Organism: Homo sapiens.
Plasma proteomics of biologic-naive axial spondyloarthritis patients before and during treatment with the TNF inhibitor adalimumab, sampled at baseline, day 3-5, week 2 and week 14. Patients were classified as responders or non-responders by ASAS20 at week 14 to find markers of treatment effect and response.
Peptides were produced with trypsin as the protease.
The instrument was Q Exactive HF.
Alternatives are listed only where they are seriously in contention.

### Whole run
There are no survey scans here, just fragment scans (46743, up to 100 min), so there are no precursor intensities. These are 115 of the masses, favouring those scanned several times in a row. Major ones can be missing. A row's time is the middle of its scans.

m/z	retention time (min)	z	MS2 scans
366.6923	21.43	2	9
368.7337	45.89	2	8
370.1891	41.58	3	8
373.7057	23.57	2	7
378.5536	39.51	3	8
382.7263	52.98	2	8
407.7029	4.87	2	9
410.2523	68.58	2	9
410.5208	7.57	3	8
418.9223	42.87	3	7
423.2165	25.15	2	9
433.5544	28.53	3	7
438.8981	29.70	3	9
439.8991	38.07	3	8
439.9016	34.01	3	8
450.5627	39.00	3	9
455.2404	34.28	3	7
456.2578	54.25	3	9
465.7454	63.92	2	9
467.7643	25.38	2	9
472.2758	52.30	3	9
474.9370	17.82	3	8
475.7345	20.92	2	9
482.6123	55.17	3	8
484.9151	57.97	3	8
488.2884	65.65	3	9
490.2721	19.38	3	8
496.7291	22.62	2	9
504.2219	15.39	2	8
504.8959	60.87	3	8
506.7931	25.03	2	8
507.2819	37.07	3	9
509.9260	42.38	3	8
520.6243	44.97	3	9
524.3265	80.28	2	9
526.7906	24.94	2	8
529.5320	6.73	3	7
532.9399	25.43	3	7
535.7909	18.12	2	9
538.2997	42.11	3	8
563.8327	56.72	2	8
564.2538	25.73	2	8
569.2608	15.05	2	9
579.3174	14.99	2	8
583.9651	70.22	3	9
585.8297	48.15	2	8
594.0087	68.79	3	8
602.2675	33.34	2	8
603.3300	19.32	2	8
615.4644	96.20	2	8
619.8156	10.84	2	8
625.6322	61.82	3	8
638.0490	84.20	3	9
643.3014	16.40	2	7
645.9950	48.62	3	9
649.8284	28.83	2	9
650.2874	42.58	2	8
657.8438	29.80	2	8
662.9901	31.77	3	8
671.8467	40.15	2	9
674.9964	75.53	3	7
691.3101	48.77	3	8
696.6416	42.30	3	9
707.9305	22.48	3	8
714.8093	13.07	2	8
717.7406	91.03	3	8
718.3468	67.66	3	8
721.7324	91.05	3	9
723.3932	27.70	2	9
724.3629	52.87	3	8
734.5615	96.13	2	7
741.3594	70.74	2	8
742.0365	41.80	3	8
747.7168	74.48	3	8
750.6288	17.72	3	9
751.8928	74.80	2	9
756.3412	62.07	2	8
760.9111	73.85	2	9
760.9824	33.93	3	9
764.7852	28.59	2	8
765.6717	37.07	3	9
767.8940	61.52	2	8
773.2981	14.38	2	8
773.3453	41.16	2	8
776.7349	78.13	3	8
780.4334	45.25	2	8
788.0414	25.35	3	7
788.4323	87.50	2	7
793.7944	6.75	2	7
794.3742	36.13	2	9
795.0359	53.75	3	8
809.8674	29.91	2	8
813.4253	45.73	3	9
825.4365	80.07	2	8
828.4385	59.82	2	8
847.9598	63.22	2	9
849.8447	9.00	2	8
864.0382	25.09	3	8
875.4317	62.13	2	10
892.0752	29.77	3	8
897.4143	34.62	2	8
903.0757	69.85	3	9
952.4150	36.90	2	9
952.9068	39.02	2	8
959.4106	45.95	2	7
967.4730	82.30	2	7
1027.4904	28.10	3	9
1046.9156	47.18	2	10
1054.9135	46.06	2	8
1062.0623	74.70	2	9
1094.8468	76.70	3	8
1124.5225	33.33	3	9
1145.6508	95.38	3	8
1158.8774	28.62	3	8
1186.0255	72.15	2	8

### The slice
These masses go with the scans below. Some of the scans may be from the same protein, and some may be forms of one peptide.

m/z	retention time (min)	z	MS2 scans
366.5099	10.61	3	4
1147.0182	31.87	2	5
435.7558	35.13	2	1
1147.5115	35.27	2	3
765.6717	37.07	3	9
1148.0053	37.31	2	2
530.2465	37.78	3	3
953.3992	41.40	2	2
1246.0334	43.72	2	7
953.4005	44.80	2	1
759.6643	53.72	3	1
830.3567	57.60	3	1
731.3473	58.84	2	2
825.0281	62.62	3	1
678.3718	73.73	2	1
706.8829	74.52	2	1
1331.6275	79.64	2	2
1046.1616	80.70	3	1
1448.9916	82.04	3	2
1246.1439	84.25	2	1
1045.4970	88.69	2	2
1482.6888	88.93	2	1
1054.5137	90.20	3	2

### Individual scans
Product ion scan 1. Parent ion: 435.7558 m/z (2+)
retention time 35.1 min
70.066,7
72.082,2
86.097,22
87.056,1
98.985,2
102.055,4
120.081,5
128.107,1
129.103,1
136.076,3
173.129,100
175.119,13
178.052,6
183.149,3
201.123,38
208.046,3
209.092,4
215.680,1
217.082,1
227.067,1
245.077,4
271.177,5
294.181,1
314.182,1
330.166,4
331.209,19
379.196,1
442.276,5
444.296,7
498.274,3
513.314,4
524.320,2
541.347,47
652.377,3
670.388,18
Possible peptides:
1) SIEPIGVR (confidence 99%)
From: Ceruloplasmin (CP, P00450)
Assigned peaks: y1 at 175.119, y3 at 331.209, y4 at 444.296, y5 at 541.347, y5++ at 271.177, y6 at 670.388, b2 at 201.123, b3 at 330.166, y3-NH3 at 314.182, y5-NH3 at 524.320, y6-H2O at 652.377, a2 at 173.129, Imm-P at 70.066, Imm-V at 72.082, Imm-L/I at 86.097, Imm-E at 102.055

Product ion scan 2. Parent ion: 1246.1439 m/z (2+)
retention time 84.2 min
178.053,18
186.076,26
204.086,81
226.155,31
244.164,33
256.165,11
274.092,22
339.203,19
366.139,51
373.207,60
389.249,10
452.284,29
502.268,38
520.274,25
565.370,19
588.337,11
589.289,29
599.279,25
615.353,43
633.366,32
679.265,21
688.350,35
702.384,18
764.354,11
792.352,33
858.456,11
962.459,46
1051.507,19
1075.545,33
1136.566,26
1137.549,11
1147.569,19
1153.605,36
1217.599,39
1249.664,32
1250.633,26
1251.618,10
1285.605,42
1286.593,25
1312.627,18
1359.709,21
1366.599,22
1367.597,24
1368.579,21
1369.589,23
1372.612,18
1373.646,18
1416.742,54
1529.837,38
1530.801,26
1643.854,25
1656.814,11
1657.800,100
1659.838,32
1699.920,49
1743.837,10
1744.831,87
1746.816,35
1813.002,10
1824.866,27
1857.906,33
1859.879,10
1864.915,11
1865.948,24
Possible peptides:
1) GPEEEHLGILGPVIW(kyn)AEVGDTIR (confidence 35%)
2) something else (confidence 65%)
From: Ceruloplasmin (CP, P00450), if the peptide is right
Assigned peaks: y3 at 389.249, y12 at 1359.709, y13 at 1416.742, y14 at 1529.837, y16 at 1699.920, y17 at 1813.002, b6 at 679.265, b7 at 792.352, b9 at 962.459, b10 at 1075.545, a7 at 764.354

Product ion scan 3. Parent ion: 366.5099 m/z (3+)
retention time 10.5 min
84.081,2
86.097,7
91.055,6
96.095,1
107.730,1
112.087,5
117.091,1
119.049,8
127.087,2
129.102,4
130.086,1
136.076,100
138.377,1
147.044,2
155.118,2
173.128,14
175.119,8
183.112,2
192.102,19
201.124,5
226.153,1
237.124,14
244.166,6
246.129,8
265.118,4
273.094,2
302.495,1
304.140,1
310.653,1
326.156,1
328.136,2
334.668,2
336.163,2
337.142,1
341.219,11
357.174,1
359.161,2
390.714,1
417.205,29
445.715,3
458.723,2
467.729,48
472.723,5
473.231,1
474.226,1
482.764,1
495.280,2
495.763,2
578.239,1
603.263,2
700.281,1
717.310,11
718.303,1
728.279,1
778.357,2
Possible peptides:
1) YTVNQ(deam)C(cam)RR (confidence 98%)
From: Ceruloplasmin (CP, P00450)
Assigned peaks: y1 at 175.119, y3++ at 246.129, y4++ at 310.653, y6++ at 417.205, y7++ at 467.729, b2 at 265.118, y3-NH3 at 474.226, y4-NH3 at 603.263, y5-NH3 at 717.310, y5-NH3++ at 359.161, y7-H2O++ at 458.723, a2 at 237.124, TV-CO internal at 173.128, TV-H2O internal at 183.112, TV internal at 201.124, Imm-R-NH3 at 112.087, Imm-Y at 136.076

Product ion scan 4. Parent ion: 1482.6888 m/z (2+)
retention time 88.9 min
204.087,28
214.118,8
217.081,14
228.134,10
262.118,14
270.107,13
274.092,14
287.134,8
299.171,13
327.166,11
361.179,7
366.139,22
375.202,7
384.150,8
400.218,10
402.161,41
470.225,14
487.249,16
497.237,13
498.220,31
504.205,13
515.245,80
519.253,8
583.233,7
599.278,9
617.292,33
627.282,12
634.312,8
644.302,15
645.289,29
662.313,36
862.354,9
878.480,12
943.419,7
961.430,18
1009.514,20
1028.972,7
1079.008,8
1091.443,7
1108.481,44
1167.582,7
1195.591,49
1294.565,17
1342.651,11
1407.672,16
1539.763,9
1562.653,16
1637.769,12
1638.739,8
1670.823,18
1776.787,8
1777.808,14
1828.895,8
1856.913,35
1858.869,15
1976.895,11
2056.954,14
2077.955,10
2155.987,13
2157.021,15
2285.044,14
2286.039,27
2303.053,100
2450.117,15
Possible peptides:
1) DTANLFPQTSLTLHMWPDTEGTFNVE (confidence 90%)
From: Ceruloplasmin (CP, P00450)
Assigned peaks: y3 at 361.179, y10 at 1108.481, y11 at 1294.565, y13 at 1562.653, y15 at 1776.787, y17 at 1976.895, y18 at 2077.955, y20 at 2303.053, y21 at 2450.117, b2 at 217.081, b4 at 402.161, b5 at 515.245, b6 at 662.313, b14 at 1539.763, b15 at 1670.823, b16 at 1856.913, y10-NH3 at 1091.443, y20-H2O at 2285.044, y20-NH3 at 2286.039, b3-H2O at 270.107, b4-H2O at 384.150, b5-H2O at 497.237, b5-NH3 at 498.220, b6-H2O at 644.302, b6-NH3 at 645.289, a5 at 487.249, a16 at 1828.895, NV internal at 214.118, NL internal at 228.134, FN internal at 262.118, TAN internal at 287.134, ANL internal at 299.171, PQT internal at 327.166, NLF internal at 375.202, TANL internal at 400.218

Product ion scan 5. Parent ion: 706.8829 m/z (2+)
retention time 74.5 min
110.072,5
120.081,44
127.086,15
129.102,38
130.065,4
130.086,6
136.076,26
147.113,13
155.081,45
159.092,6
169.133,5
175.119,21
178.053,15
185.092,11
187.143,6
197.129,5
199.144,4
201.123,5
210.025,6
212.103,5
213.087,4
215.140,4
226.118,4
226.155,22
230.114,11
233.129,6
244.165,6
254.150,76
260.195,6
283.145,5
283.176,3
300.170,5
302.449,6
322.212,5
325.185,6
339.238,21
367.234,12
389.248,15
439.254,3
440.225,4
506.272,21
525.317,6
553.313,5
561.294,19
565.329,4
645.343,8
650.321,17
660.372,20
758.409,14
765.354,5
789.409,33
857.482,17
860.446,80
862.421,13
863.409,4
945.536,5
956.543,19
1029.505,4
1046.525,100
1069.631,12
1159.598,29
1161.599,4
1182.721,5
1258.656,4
Possible peptides:
1) GPVIWAEVGDTIR (confidence 99%)
From: Ceruloplasmin (CP, P00450)
Assigned peaks: y1 at 175.119, y3 at 389.248, y5 at 561.294, y6 at 660.372, y7 at 789.409, y8 at 860.446, y9 at 1046.525, b2 at 155.081, b3 at 254.150, b4 at 367.234, b5 at 553.313, y9-NH3 at 1029.505, a2 at 127.086, a3 at 226.155, a4 at 339.238, a5 at 525.317, PV-CO internal at 169.133, TI-CO internal at 187.143, PV internal at 197.129, TI internal at 215.140, IW internal at 300.170, Imm-W at 159.092

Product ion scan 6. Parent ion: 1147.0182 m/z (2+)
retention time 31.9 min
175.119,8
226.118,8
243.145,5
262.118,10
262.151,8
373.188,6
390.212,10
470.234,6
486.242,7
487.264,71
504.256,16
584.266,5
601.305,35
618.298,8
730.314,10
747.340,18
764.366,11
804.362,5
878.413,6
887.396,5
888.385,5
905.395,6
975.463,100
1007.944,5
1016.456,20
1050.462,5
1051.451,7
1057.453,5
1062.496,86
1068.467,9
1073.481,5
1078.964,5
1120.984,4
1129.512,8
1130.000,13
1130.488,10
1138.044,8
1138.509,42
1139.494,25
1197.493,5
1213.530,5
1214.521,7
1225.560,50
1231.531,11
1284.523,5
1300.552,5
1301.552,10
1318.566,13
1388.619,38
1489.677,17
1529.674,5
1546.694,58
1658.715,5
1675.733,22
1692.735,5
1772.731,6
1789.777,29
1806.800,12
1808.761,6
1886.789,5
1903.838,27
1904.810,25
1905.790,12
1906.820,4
Possible peptides:
1) FNKNNEGTYYSPNYNPQSR (confidence 99%)
From: Ceruloplasmin (CP, P00450)
Assigned peaks: y1 at 175.119, y2 at 262.151, y4 at 487.264, y5 at 601.305, y6 at 764.366, y7 at 878.413, y8 at 975.463, y9 at 1062.496, y10 at 1225.560, y11 at 1388.619, y12 at 1489.677, y13 at 1546.694, y14 at 1675.733, y15 at 1789.777, y18++ at 1073.481, b2 at 262.118, b3 at 390.212, b4 at 504.256, b5 at 618.298, b6 at 747.340, b7 at 804.362, b9 at 1068.467, b10 at 1231.531, b11 at 1318.566, b13 at 1529.674, b14 at 1692.735, b16 at 1903.838, b17++ at 1016.456, y4-NH3 at 470.234, y14-NH3 at 1658.715, y15-NH3 at 1772.731, b3-NH3 at 373.188, b4-H2O at 486.242, b6-NH3 at 730.314, b8-H2O at 887.396, b8-NH3 at 888.385, b9-H2O at 1050.462, b9-NH3 at 1051.451, b10-H2O at 1213.530, b10-NH3 at 1214.521, b11-H2O at 1300.552, b11-NH3 at 1301.552, b16-NH3 at 1886.789, b17-NH3++ at 1007.944, parent-NH3++ at 1138.509, PQ internal at 226.118, NK internal at 243.145

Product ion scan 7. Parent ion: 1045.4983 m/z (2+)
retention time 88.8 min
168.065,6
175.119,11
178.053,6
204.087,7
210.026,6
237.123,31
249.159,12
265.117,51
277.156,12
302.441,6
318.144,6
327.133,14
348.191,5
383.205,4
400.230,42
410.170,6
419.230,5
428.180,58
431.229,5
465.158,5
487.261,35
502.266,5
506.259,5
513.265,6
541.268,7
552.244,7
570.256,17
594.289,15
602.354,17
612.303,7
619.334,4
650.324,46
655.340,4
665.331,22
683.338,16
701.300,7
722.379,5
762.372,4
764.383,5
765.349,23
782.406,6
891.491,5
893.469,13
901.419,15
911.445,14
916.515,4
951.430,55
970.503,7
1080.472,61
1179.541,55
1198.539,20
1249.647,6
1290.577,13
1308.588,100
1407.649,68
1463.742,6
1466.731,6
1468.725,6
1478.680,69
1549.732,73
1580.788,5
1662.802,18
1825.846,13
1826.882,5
Possible peptides:
1) TYYIAAVEVEWDYSPQR (confidence 99%)
From: Ceruloplasmin (CP, P00450)
Assigned peaks: y1 at 175.119, y3 at 400.230, y4 at 487.261, y5 at 650.324, y6 at 765.349, y7 at 951.430, y8 at 1080.472, y9 at 1179.541, y10 at 1308.588, y11 at 1407.649, y12 at 1478.680, y13 at 1549.732, y14 at 1662.802, b2 at 265.117, b3 at 428.180, b4 at 541.268, b5 at 612.303, b6 at 683.338, b7 at 782.406, b8 at 911.445, y3-NH3 at 383.205, y10-H2O at 1290.577, b3-H2O at 410.170, b5-H2O at 594.289, b6-H2O at 665.331, a2 at 237.123, a6 at 655.340, YI-CO internal at 249.159, YI internal at 277.156, YY internal at 327.133, YIA internal at 348.191, YIAA internal at 419.230

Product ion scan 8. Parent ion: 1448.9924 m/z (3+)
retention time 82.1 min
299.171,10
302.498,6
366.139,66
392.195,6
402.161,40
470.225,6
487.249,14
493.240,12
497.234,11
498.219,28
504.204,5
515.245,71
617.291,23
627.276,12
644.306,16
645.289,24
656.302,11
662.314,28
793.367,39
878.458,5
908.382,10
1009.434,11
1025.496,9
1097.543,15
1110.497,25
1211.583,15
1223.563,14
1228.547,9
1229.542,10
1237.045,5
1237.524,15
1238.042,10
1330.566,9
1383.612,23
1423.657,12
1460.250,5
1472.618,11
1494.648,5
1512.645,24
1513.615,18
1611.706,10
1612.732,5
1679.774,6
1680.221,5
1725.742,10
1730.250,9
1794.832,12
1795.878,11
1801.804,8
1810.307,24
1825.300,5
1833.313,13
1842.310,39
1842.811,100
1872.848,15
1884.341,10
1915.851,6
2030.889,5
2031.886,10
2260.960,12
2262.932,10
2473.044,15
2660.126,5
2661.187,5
Compared with scan 4, the neutral mass is about 1380.59 Da heavier. Recurring here: scan 4's b4, b5 and b6.
Possible peptides:
1) DTANLFPQTSLTLHM(ox)WPDTEGTFNVEC(cam)LTTDHYTGGMK (confidence 98%)
From: Ceruloplasmin (CP, P00450)
Assigned peaks: y4 at 392.195, y5 at 493.240, y6 at 656.302, y7 at 793.367, y8 at 908.382, y9 at 1009.434, y10 at 1110.497, y11 at 1223.563, y12 at 1383.612, y13 at 1512.645, y14 at 1611.706, y15 at 1725.742, y16 at 1872.848, y18 at 2030.889, y20 at 2260.960, y22 at 2473.044, y22++ at 1237.045, y32++ at 1842.310, y33++ at 1915.851, b4 at 402.161, b5 at 515.245, b6 at 662.314, y13-H2O at 1494.648, y32-H2O++ at 1833.313, b5-H2O at 497.234, b5-NH3 at 498.219, b6-H2O at 644.306, b6-NH3 at 645.289, b22-NH3++ at 1228.547, a5 at 487.249, ANL internal at 299.171, y32++ isotope at 1842.811, y18 isotope at 2031.886

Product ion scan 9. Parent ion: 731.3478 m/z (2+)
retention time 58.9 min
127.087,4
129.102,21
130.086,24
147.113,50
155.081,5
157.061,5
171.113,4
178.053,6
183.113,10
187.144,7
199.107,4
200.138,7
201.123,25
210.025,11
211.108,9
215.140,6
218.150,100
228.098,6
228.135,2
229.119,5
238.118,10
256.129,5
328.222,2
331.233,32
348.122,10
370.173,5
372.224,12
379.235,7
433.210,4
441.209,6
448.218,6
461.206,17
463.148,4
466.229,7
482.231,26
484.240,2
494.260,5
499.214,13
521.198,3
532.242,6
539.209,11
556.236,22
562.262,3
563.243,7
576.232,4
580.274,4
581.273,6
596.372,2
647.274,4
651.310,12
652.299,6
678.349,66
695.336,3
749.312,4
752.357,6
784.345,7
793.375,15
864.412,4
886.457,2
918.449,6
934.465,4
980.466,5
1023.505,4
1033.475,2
Possible peptides:
1) EVGPTNADPVC(triox)LAK (confidence 90%)
From: Ceruloplasmin (CP, P00450)
Assigned peaks: y1 at 147.113, y2 at 218.150, y3 at 331.233, y4 at 482.231, y6 at 678.349, y7 at 793.375, y8 at 864.412, b2 at 229.119, b5 at 484.240, b8 at 784.345, b10 at 980.466, y1-H2O at 129.102, y1-NH3 at 130.086, y2-H2O at 200.138, b2-H2O at 211.108, b5-H2O at 466.229, b6-H2O at 580.274, b7-H2O at 651.310, b7-NH3 at 652.299, a2 at 201.123, GP-CO internal at 127.087, GP internal at 155.081, PT-CO internal at 171.113, PT internal at 199.107, GPT-H2O internal at 238.118, GPT internal at 256.129, PVC(triox) internal at 348.122, GPTN internal at 370.173, PVC(triox)L internal at 461.206, DPVC(triox) internal at 463.148, PTNAD internal at 499.214, PVC(triox)LA internal at 532.242

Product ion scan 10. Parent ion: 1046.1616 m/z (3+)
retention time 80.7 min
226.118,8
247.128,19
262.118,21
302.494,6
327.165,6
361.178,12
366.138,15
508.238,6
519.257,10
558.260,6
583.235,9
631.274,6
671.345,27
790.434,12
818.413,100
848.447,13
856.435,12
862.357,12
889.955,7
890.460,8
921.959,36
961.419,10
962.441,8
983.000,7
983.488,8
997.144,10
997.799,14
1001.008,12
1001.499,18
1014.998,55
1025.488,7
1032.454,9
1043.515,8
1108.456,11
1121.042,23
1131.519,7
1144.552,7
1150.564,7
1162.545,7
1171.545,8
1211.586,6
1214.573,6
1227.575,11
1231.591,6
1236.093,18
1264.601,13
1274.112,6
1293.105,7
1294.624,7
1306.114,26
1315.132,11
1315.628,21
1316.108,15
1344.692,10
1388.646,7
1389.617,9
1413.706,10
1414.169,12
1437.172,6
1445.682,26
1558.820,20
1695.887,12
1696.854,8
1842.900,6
Possible peptides:
1) RDTANLFPQTSLTLHM(ox)WPDTEGTFNVE (confidence 98%)
From: Ceruloplasmin (CP, P00450)
Assigned peaks: y2 at 247.128, y3 at 361.178, y4 at 508.238, b5 at 558.260, b6 at 671.345, b7 at 818.413, b9 at 1043.515, b10 at 1144.552, b11 at 1231.591, b12 at 1344.692, b14 at 1558.820, b15 at 1695.887, b15++ at 848.447, b16 at 1842.900, b16++ at 921.959, b17++ at 1014.998, b19++ at 1121.042, b20++ at 1171.545, b21++ at 1236.093, b22++ at 1264.601, b23++ at 1315.132, b24++ at 1388.646, b25++ at 1445.682, b11-NH3 at 1214.573, b20-H2O++ at 1162.545, b21-NH3++ at 1227.575, b23-H2O++ at 1306.114, b25-NH3++ at 1437.172, PQ internal at 226.118, FN internal at 262.118, PQT internal at 327.165, b23++ isotope at 1315.628

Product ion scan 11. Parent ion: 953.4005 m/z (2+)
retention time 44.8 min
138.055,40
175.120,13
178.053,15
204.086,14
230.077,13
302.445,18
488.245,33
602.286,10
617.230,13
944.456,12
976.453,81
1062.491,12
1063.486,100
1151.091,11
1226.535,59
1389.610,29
Possible peptides:
1) NN(deam)EGTYYSPNYNPQ(deam)SR (confidence 55%)
2) N(deam)NEGTYYSPNYNPQ(deam)SR (confidence 40%)
Same sequence; the site is what is uncertain.
From: Ceruloplasmin (CP, P00450)
Assigned peaks for the first candidate: y1 at 175.120, y4 at 488.245, y5 at 602.286, y8 at 976.453, y9 at 1063.486, y10 at 1226.535, y11 at 1389.610, b2 at 230.077

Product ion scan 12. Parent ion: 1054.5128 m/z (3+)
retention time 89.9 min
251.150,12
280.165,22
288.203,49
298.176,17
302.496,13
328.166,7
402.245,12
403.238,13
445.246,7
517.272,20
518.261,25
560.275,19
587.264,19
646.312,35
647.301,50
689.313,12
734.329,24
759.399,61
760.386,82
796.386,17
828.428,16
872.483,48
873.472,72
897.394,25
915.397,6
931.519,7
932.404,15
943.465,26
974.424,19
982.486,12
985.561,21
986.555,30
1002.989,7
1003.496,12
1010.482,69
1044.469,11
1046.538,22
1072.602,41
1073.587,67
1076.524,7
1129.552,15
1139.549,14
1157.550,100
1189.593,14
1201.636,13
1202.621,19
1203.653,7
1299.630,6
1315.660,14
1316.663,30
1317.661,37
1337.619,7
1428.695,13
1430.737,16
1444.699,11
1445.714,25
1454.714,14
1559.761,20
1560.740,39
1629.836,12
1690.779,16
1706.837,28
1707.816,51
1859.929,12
Possible peptides:
1) DVDKEFYLFPTVFDEN(deam)ESLLLEDNIR (confidence 85%)
2) DVDKEFYLFPTVFDENESLLLEDN(deam)IR (confidence 5%)
Same sequence; the site is what is uncertain.
From: Ceruloplasmin (CP, P00450)
Assigned peaks for the first candidate: y2 at 288.203, y3 at 402.245, y4 at 517.272, y5 at 646.312, y6 at 759.399, y7 at 872.483, y8 at 985.561, y9 at 1072.602, y10 at 1201.636, y11 at 1316.663, y12 at 1445.714, y13 at 1560.740, y14 at 1707.816, y17++ at 1002.989, y18++ at 1076.524, b5 at 587.264, b6 at 734.329, b7 at 897.394, b8 at 1010.482, b9 at 1157.550, b12 at 1454.714, y11-NH3 at 1299.630, y12-NH3 at 1428.695, y14-NH3 at 1690.779, b9-H2O at 1139.549, b11-H2O at 1337.619, a8 at 982.486, a9 at 1129.552, PTV-H2O internal at 280.165, PTV internal at 298.176, FPTV internal at 445.246, PTVFDE internal at 689.313, y17++ isotope at 1003.496, y11 isotope at 1317.661

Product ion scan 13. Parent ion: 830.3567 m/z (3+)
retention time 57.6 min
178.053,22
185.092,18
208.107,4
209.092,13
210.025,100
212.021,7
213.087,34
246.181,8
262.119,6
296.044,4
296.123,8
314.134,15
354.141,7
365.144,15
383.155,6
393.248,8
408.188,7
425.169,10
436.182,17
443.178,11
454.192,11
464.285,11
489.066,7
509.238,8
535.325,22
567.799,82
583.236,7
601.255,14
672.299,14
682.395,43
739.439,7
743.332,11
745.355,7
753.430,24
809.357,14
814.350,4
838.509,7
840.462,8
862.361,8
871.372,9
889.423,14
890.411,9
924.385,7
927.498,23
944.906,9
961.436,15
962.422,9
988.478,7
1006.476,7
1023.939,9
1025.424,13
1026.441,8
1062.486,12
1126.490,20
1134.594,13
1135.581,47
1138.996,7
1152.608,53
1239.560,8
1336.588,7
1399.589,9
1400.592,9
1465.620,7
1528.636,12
Possible peptides:
1) PDTEGTFNVEC(cam)LTTDHYTGGM(ox)K (confidence 99%)
From: Ceruloplasmin (CP, P00450)
Assigned peaks: y4 at 408.188, y5 at 509.238, y6 at 672.299, y7 at 809.357, y8 at 924.385, y9 at 1025.424, y10 at 1126.490, y11 at 1239.560, y12 at 1399.589, y13 at 1528.636, y14++ at 814.350, y15++ at 871.372, y16++ at 944.906, y18++ at 1023.939, y20++ at 1138.996, b2 at 213.087, b3 at 314.134, b4 at 443.178, b6 at 601.255, b8 at 862.361, b9 at 961.436, y7-CH4SO at 745.355, y8-NH3++ at 454.192, y10-CH4SO at 1062.486, b3-H2O at 296.123, b4-H2O at 425.169, b6-H2O at 583.236, a2 at 185.092, TDH internal at 354.141, y12 isotope at 1400.592

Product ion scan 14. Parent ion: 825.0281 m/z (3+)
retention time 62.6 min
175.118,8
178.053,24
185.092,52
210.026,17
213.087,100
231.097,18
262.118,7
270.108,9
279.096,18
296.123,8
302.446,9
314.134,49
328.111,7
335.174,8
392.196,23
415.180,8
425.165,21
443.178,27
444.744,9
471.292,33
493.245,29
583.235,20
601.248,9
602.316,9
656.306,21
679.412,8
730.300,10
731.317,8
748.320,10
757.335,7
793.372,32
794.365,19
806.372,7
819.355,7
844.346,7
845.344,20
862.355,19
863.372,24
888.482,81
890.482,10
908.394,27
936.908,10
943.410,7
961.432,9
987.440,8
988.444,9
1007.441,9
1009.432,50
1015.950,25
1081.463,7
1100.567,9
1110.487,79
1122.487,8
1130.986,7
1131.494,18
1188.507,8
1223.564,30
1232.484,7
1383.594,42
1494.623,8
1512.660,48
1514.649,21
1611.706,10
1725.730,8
Compared with scan 13, the neutral mass is about 15.99 Da lighter. Recurring here: that scan's b2, b3, b4, b6, b8 and b9. Shifted by that mass: that scan's y4 to 392.196, y5 to 493.245, y6 to 656.306, y7 to 793.372, y8 to 908.394.
Possible peptides:
1) PDTEGTFNVEC(cam)LTTDHYTGGMK (confidence 99%)
From: Ceruloplasmin (CP, P00450)
Assigned peaks: y3 at 335.174, y4 at 392.196, y5 at 493.245, y6 at 656.306, y7 at 793.372, y8 at 908.394, y9 at 1009.432, y10 at 1110.487, y11 at 1223.564, y12 at 1383.594, y13 at 1512.660, y14 at 1611.706, y14++ at 806.372, y15 at 1725.730, y15++ at 863.372, y16++ at 936.908, y17++ at 987.440, y18++ at 1015.950, y20++ at 1130.986, y21++ at 1188.507, b2 at 213.087, b3 at 314.134, b4 at 443.178, b6 at 601.248, b7 at 748.320, b8 at 862.355, b9 at 961.432, y13-H2O at 1494.623, y18-NH3++ at 1007.441, y20-NH3++ at 1122.487, b3-H2O at 296.123, b4-H2O at 425.165, b6-H2O at 583.235, b7-H2O at 730.300, b8-H2O at 844.346, b8-NH3 at 845.344, b9-H2O at 943.410, b11-H2O at 1232.484, a2 at 185.092, a4 at 415.180, parent-NH3+++ at 819.355, TE internal at 231.097, FN internal at 262.118, y20++ isotope at 1131.494

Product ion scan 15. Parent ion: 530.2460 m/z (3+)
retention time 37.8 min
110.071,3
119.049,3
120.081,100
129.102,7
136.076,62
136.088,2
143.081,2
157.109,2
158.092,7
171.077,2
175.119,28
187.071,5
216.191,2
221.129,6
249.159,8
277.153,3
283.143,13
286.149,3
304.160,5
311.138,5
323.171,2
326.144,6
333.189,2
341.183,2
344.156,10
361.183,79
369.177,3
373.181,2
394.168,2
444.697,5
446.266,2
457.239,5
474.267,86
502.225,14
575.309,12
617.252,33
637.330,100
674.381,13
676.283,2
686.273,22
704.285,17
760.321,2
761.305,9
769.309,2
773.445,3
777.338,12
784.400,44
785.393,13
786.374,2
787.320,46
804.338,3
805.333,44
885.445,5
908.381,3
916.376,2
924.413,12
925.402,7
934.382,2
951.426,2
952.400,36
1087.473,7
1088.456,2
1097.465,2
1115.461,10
Possible peptides:
1) RQ(deam)SEDSTFYLGER (confidence 99%)
From: Ceruloplasmin (CP, P00450)
Assigned peaks: y1 at 175.119, y2 at 304.160, y3 at 361.183, y4 at 474.267, y5 at 637.330, y6 at 784.400, y7 at 885.445, b2 at 286.149, b3 at 373.181, b4 at 502.225, b5 at 617.252, b6 at 704.285, b7 at 805.333, b8 at 952.400, b9 at 1115.461, y1-H2O at 157.109, y1-NH3 at 158.092, y3-NH3 at 344.156, y4-NH3 at 457.239, b6-H2O at 686.273, b7-H2O at 787.320, b7-H2O++ at 394.168, b8-H2O at 934.382, a7 at 777.338, a9 at 1087.473, GE internal at 187.071, YL-CO internal at 249.159, YL internal at 277.153, FY-CO internal at 283.143, FY internal at 311.138, Imm-F at 120.081, Imm-Y at 136.076

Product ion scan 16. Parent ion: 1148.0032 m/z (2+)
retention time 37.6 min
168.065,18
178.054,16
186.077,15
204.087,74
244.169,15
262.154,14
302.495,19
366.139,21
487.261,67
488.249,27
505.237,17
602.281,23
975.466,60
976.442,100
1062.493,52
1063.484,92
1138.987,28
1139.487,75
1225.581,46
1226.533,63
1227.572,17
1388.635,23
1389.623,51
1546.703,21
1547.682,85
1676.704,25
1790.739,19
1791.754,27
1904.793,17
Possible peptides:
1) FN(deam)KNNEGTYYSPNYN(deam)PQSR (confidence 70%)
2) FN(deam)KNNEGTYYSPNYNPQ(deam)SR (confidence 20%)
Same sequence; the site is what is uncertain.
From: Ceruloplasmin (CP, P00450)
Assigned peaks for the first candidate: y2 at 262.154, y4 at 487.261, y5 at 602.281, y8 at 976.442, y9 at 1063.484, y10 at 1226.533, y11 at 1389.623, y13 at 1547.682, y14 at 1676.704, y15 at 1790.739, y16 at 1904.793, b4 at 505.237, parent-H2O++ at 1138.987, parent-NH3++ at 1139.487, y15 isotope at 1791.754

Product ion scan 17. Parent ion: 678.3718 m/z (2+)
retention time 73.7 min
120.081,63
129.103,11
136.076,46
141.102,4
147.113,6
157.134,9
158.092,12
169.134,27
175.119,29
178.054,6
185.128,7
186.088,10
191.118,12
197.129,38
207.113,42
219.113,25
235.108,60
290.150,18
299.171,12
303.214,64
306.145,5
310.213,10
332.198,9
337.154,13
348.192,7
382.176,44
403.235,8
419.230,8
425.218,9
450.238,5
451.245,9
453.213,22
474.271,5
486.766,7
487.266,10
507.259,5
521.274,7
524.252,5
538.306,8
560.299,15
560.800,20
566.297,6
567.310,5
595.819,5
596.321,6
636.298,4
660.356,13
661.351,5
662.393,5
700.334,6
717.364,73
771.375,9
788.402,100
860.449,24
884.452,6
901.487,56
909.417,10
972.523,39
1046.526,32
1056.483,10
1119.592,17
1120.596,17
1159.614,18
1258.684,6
Relative to scan 5, this peptide measures about 57.02 Da lighter. Recurring here: that scan's y1, y8 and y9. Moved by the same mass: scan 5's b3 to 197.129 (b2 here), b4 to 310.213 (b3 here).
Possible peptides:
1) PVIWAEVGDTIR (confidence 99%)
From: Ceruloplasmin (CP, P00450)
Assigned peaks: y1 at 175.119, y8 at 860.449, y9 at 1046.526, y10 at 1159.614, y11 at 1258.684, b2 at 197.129, b3 at 310.213, y1-NH3 at 158.092, a2 at 169.134

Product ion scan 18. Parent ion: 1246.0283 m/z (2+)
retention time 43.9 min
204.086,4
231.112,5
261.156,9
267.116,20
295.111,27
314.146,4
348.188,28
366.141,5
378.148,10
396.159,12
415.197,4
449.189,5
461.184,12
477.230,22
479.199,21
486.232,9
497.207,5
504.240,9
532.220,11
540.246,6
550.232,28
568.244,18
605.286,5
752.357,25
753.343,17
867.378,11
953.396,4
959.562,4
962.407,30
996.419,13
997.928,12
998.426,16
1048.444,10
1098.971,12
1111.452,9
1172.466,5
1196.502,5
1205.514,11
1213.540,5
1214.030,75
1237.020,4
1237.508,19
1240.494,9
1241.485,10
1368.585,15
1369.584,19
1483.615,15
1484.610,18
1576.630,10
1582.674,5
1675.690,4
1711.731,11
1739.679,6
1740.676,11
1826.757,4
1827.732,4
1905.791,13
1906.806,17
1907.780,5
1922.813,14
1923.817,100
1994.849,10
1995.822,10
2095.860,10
Possible peptides:
1) M(ox)FTTAPDQ(deam)VDKEDEDFQESNK (confidence 98%)
From: Ceruloplasmin (CP, P00450)
Assigned peaks: y2 at 261.156, y3 at 348.188, y4 at 477.230, y5 at 605.286, y6 at 752.357, y7 at 867.378, y8 at 996.419, y9 at 1111.452, y10 at 1240.494, y11 at 1368.585, y12 at 1483.615, y13 at 1582.674, y14 at 1711.731, y15 at 1826.757, y16 at 1923.817, y16++ at 962.407, y17 at 1994.849, y17++ at 997.928, y18++ at 1048.444, y19++ at 1098.971, b2 at 295.111, b3 at 396.159, b4 at 497.207, b5 at 568.244, b15 at 1739.679, y16-H2O at 1905.791, y16-NH3 at 1906.806, y16-H2O++ at 953.396, b2-CH4SO at 231.112, b3-H2O at 378.148, b4-H2O at 479.199, b5-H2O at 550.232, b15-CH4SO at 1675.690, a2 at 267.116, a5 at 540.246, parent-CH4SO++ at 1214.030, parent-H2O++ at 1237.020, parent-NH3++ at 1237.508, y17++ isotope at 998.426, y11 isotope at 1369.584, y12 isotope at 1484.610, b15 isotope at 1740.676

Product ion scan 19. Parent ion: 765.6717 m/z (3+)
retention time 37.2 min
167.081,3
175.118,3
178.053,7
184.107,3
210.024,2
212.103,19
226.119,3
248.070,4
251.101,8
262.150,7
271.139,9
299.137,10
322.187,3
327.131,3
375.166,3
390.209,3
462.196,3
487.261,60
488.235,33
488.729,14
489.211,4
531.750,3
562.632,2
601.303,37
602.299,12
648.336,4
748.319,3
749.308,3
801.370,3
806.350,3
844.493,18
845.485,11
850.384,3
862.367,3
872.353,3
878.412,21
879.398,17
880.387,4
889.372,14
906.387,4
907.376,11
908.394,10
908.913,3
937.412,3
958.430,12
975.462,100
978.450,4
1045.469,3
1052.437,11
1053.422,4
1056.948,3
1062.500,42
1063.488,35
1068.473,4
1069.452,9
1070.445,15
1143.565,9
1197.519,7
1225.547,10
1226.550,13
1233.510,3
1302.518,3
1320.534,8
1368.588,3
Possible peptides:
1) FN(deam)KN(deam)NEGTYYSPNYNPQSR (confidence 40%)
2) FN(deam)KNN(deam)EGTYYSPNYNPQSR (confidence 35%)
3) FNKN(deam)N(deam)EGTYYSPNYNPQSR (confidence 25%)
Same sequence; the site is what is uncertain.
From: Ceruloplasmin (CP, P00450)
Assigned peaks for the first candidate: y1 at 175.118, y2 at 262.150, y3 at 390.209, y4 at 487.261, y5 at 601.303, y7 at 878.412, y8 at 975.462, y8++ at 488.235, y9 at 1062.500, y9++ at 531.750, y10 at 1225.547, b6 at 749.308, b8 at 907.376, b9 at 1070.445, b10 at 1233.510, b11 at 1320.534, y8-NH3 at 958.430, y9-NH3 at 1045.469, b8-H2O at 889.372, b9-H2O at 1052.437, b9-NH3 at 1053.422, b11-H2O at 1302.518, PN-CO internal at 184.107, PN internal at 212.103, PQ internal at 226.119, YS internal at 251.101, YY-CO internal at 299.137, YY internal at 327.131, PNY internal at 375.166, YSPN internal at 462.196, PNYN internal at 489.211, y10 isotope at 1226.550

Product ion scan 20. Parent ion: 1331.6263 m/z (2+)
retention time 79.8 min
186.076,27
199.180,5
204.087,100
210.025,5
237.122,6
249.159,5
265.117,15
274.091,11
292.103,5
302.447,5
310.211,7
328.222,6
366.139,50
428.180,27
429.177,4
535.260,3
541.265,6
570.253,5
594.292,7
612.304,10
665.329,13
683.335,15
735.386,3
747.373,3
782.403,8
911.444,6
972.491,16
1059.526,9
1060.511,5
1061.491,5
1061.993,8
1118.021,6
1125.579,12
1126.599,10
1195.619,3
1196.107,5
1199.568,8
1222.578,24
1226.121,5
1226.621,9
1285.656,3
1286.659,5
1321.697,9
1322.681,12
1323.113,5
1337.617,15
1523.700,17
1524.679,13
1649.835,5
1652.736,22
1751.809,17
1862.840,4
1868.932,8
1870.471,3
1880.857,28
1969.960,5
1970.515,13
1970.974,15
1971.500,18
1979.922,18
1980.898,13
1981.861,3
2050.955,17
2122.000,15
Against scan 7, this peptide measures about 572.26 Da heavier. The peaks in common include scan 7's b2, b3, b4, b5, b6, b7 and b8. Moved by the same mass: scan 7's y1 to 747.373 (y5 here), y3 to 972.491 (y7 here), y4 to 1059.526 (y8 here), y5 to 1222.578 (y9 here), y6 to 1337.617 (y10 here).
Possible peptides:
1) TYYIAAVEVEWDYSPQREWEK (confidence 99%)
From: Ceruloplasmin (CP, P00450)
Assigned peaks: y5 at 747.373, y7 at 972.491, y8 at 1059.526, y9 at 1222.578, y10 at 1337.617, y11 at 1523.700, y12 at 1652.736, y13 at 1751.809, y14 at 1880.857, y15 at 1979.922, y16 at 2050.955, y17 at 2122.000, y17++ at 1061.491, y18++ at 1118.021, y19++ at 1199.568, b2 at 265.117, b3 at 428.180, b4 at 541.265, b5 at 612.304, b6 at 683.335, b7 at 782.403, b8 at 911.444, y14-H2O at 1862.840, b5-H2O at 594.292, b6-H2O at 665.329, a2 at 237.122, parent-NH3++ at 1323.113, y17++ isotope at 1061.993

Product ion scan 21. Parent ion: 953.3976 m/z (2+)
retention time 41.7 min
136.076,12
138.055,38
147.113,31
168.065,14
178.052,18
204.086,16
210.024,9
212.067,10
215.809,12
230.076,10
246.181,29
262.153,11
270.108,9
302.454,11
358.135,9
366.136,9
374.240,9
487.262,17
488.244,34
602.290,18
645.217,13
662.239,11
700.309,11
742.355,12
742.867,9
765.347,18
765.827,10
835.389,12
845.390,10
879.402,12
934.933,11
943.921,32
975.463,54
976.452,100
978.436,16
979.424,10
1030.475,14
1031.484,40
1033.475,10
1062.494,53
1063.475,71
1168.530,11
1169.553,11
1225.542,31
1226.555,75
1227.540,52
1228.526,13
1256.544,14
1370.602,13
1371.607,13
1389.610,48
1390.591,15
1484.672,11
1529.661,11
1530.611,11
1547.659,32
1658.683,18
Possible peptides:
1) NN(deam)EGTYYSPNYNPQ(deam)SR (confidence 30%)
2) NN(deam)EGTYYSPNYN(deam)PQSR (confidence 25%)
3) N(deam)NEGTYYSPNYNPQ(deam)SR (confidence 20%)
4) N(deam)NEGTYYSPNYN(deam)PQSR (confidence 15%)
Same sequence; the site is what is uncertain.
From: Ceruloplasmin (CP, P00450)
Assigned peaks for the first candidate: y2 at 262.153, y4 at 488.244, y5 at 602.290, y6 at 765.347, y7 at 879.402, y8 at 976.452, y9 at 1063.475, y10 at 1226.555, y11 at 1389.610, y13 at 1547.659, b2 at 230.076, y11-H2O at 1371.607, y13-H2O at 1529.661, y13-NH3++ at 765.827, y14-H2O at 1658.683, b2-H2O at 212.067, b6-H2O at 662.239, Imm-Y at 136.076

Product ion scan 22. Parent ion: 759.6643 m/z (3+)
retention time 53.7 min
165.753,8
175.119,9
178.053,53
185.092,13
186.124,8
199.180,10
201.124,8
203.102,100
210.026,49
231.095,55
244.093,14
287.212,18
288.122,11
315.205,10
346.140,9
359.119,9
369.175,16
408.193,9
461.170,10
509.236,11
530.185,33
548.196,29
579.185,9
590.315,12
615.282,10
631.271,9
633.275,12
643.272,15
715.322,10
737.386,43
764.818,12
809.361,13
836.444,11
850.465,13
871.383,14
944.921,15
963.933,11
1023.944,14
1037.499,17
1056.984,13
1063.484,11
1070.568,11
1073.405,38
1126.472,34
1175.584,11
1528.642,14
Against scan 13, this peptide measures about 212.08 Da lighter. The peaks in common include that scan's y4, y5, y7, y10, y13, y15++, y16++ and y18++. Moved by the same mass: scan 13's b4 to 231.095 (b2 here).
Possible peptides:
1) TEGTFNVEC(cam)LTTDHYTGGM(ox)K (confidence 90%)
From: Ceruloplasmin (CP, P00450)
Assigned peaks: y4 at 408.193, y5 at 509.236, y7 at 809.361, y10 at 1126.472, y13 at 1528.642, y13++ at 764.818, y15++ at 871.383, y16++ at 944.921, y18++ at 1023.944, b2 at 231.095, b3 at 288.122, a2 at 203.102

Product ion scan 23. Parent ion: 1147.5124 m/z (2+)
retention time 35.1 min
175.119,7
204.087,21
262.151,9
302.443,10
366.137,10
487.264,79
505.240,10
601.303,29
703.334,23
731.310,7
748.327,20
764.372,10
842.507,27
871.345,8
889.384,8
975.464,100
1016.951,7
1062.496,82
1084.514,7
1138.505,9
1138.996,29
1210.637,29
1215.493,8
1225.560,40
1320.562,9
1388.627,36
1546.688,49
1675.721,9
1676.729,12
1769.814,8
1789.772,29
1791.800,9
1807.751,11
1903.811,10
Possible peptides:
1) FN(deam)KNNEGTYYSPNYNPQSR (confidence 50%)
2) FNKN(deam)NEGTYYSPNYNPQSR (confidence 40%)
Same sequence; the site is what is uncertain.
From: Ceruloplasmin (CP, P00450)
Assigned peaks for the first candidate: y1 at 175.119, y2 at 262.151, y4 at 487.264, y5 at 601.303, y6 at 764.372, y8 at 975.464, y9 at 1062.496, y10 at 1225.560, y11 at 1388.627, y13 at 1546.688, y14 at 1675.721, y15 at 1789.772, y16 at 1903.811, b4 at 505.240, b6 at 748.327, b15 at 1807.751, b17++ at 1016.951, b6-NH3 at 731.310, b10-NH3 at 1215.493, parent-H2O++ at 1138.505, parent-NH3++ at 1138.996, y14 isotope at 1676.729

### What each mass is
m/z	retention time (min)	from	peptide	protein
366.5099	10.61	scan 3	YTVNQ(deam)C(cam)RR	CP
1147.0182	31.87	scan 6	FNKNNEGTYYSPNYNPQSR	CP
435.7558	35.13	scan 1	SIEPIGVR	CP
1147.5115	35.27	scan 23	FN(deam)KNNEGTYYSPNYNPQSR (site uncertain)	CP
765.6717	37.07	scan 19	FN(deam)KN(deam)NEGTYYSPNYNPQSR (site uncertain)	CP
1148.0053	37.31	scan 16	FN(deam)KNNEGTYYSPNYN(deam)PQSR (site uncertain)	CP
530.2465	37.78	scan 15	RQ(deam)SEDSTFYLGER	CP
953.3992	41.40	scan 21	NN(deam)EGTYYSPNYNPQ(deam)SR (site uncertain)	CP
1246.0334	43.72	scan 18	M(ox)FTTAPDQ(deam)VDKEDEDFQESNK	CP
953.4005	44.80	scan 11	NN(deam)EGTYYSPNYNPQ(deam)SR (site uncertain)	CP
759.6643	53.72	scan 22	TEGTFNVEC(cam)LTTDHYTGGM(ox)K	CP
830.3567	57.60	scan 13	PDTEGTFNVEC(cam)LTTDHYTGGM(ox)K	CP
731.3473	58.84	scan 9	EVGPTNADPVC(triox)LAK	CP
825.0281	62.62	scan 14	PDTEGTFNVEC(cam)LTTDHYTGGMK	CP
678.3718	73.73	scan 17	PVIWAEVGDTIR	CP
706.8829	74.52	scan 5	GPVIWAEVGDTIR	CP
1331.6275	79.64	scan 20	TYYIAAVEVEWDYSPQREWEK	CP
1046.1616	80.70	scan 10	RDTANLFPQTSLTLHM(ox)WPDTEGTFNVE	CP
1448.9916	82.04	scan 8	DTANLFPQTSLTLHM(ox)WPDTEGTFNVEC(cam)LTTDHYTGGMK	CP
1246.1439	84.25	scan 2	GPEEEHLGILGPVIW(kyn)AEVGDTIR (only a guess)	CP, if the peptide is right
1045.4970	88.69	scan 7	TYYIAAVEVEWDYSPQR	CP
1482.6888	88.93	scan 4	DTANLFPQTSLTLHMWPDTEGTFNVE	CP
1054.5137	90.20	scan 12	DVDKEFYLFPTVFDEN(deam)ESLLLEDNIR (site uncertain)	CP

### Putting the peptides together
- Scans 1, 3, 4, 5, 6, 7, 8, 9, 10, 11, 12, 13, 14, 15, 16, 17, 18, 19, 20, 21, 22 and 23: 17 peptides of Ceruloplasmin (CP, P00450). These scans cover residues 450-462, 474-500, 524-537, 573-619, 672-710 and 713-753 of its 1065 residues. Scan 2 may belong here too.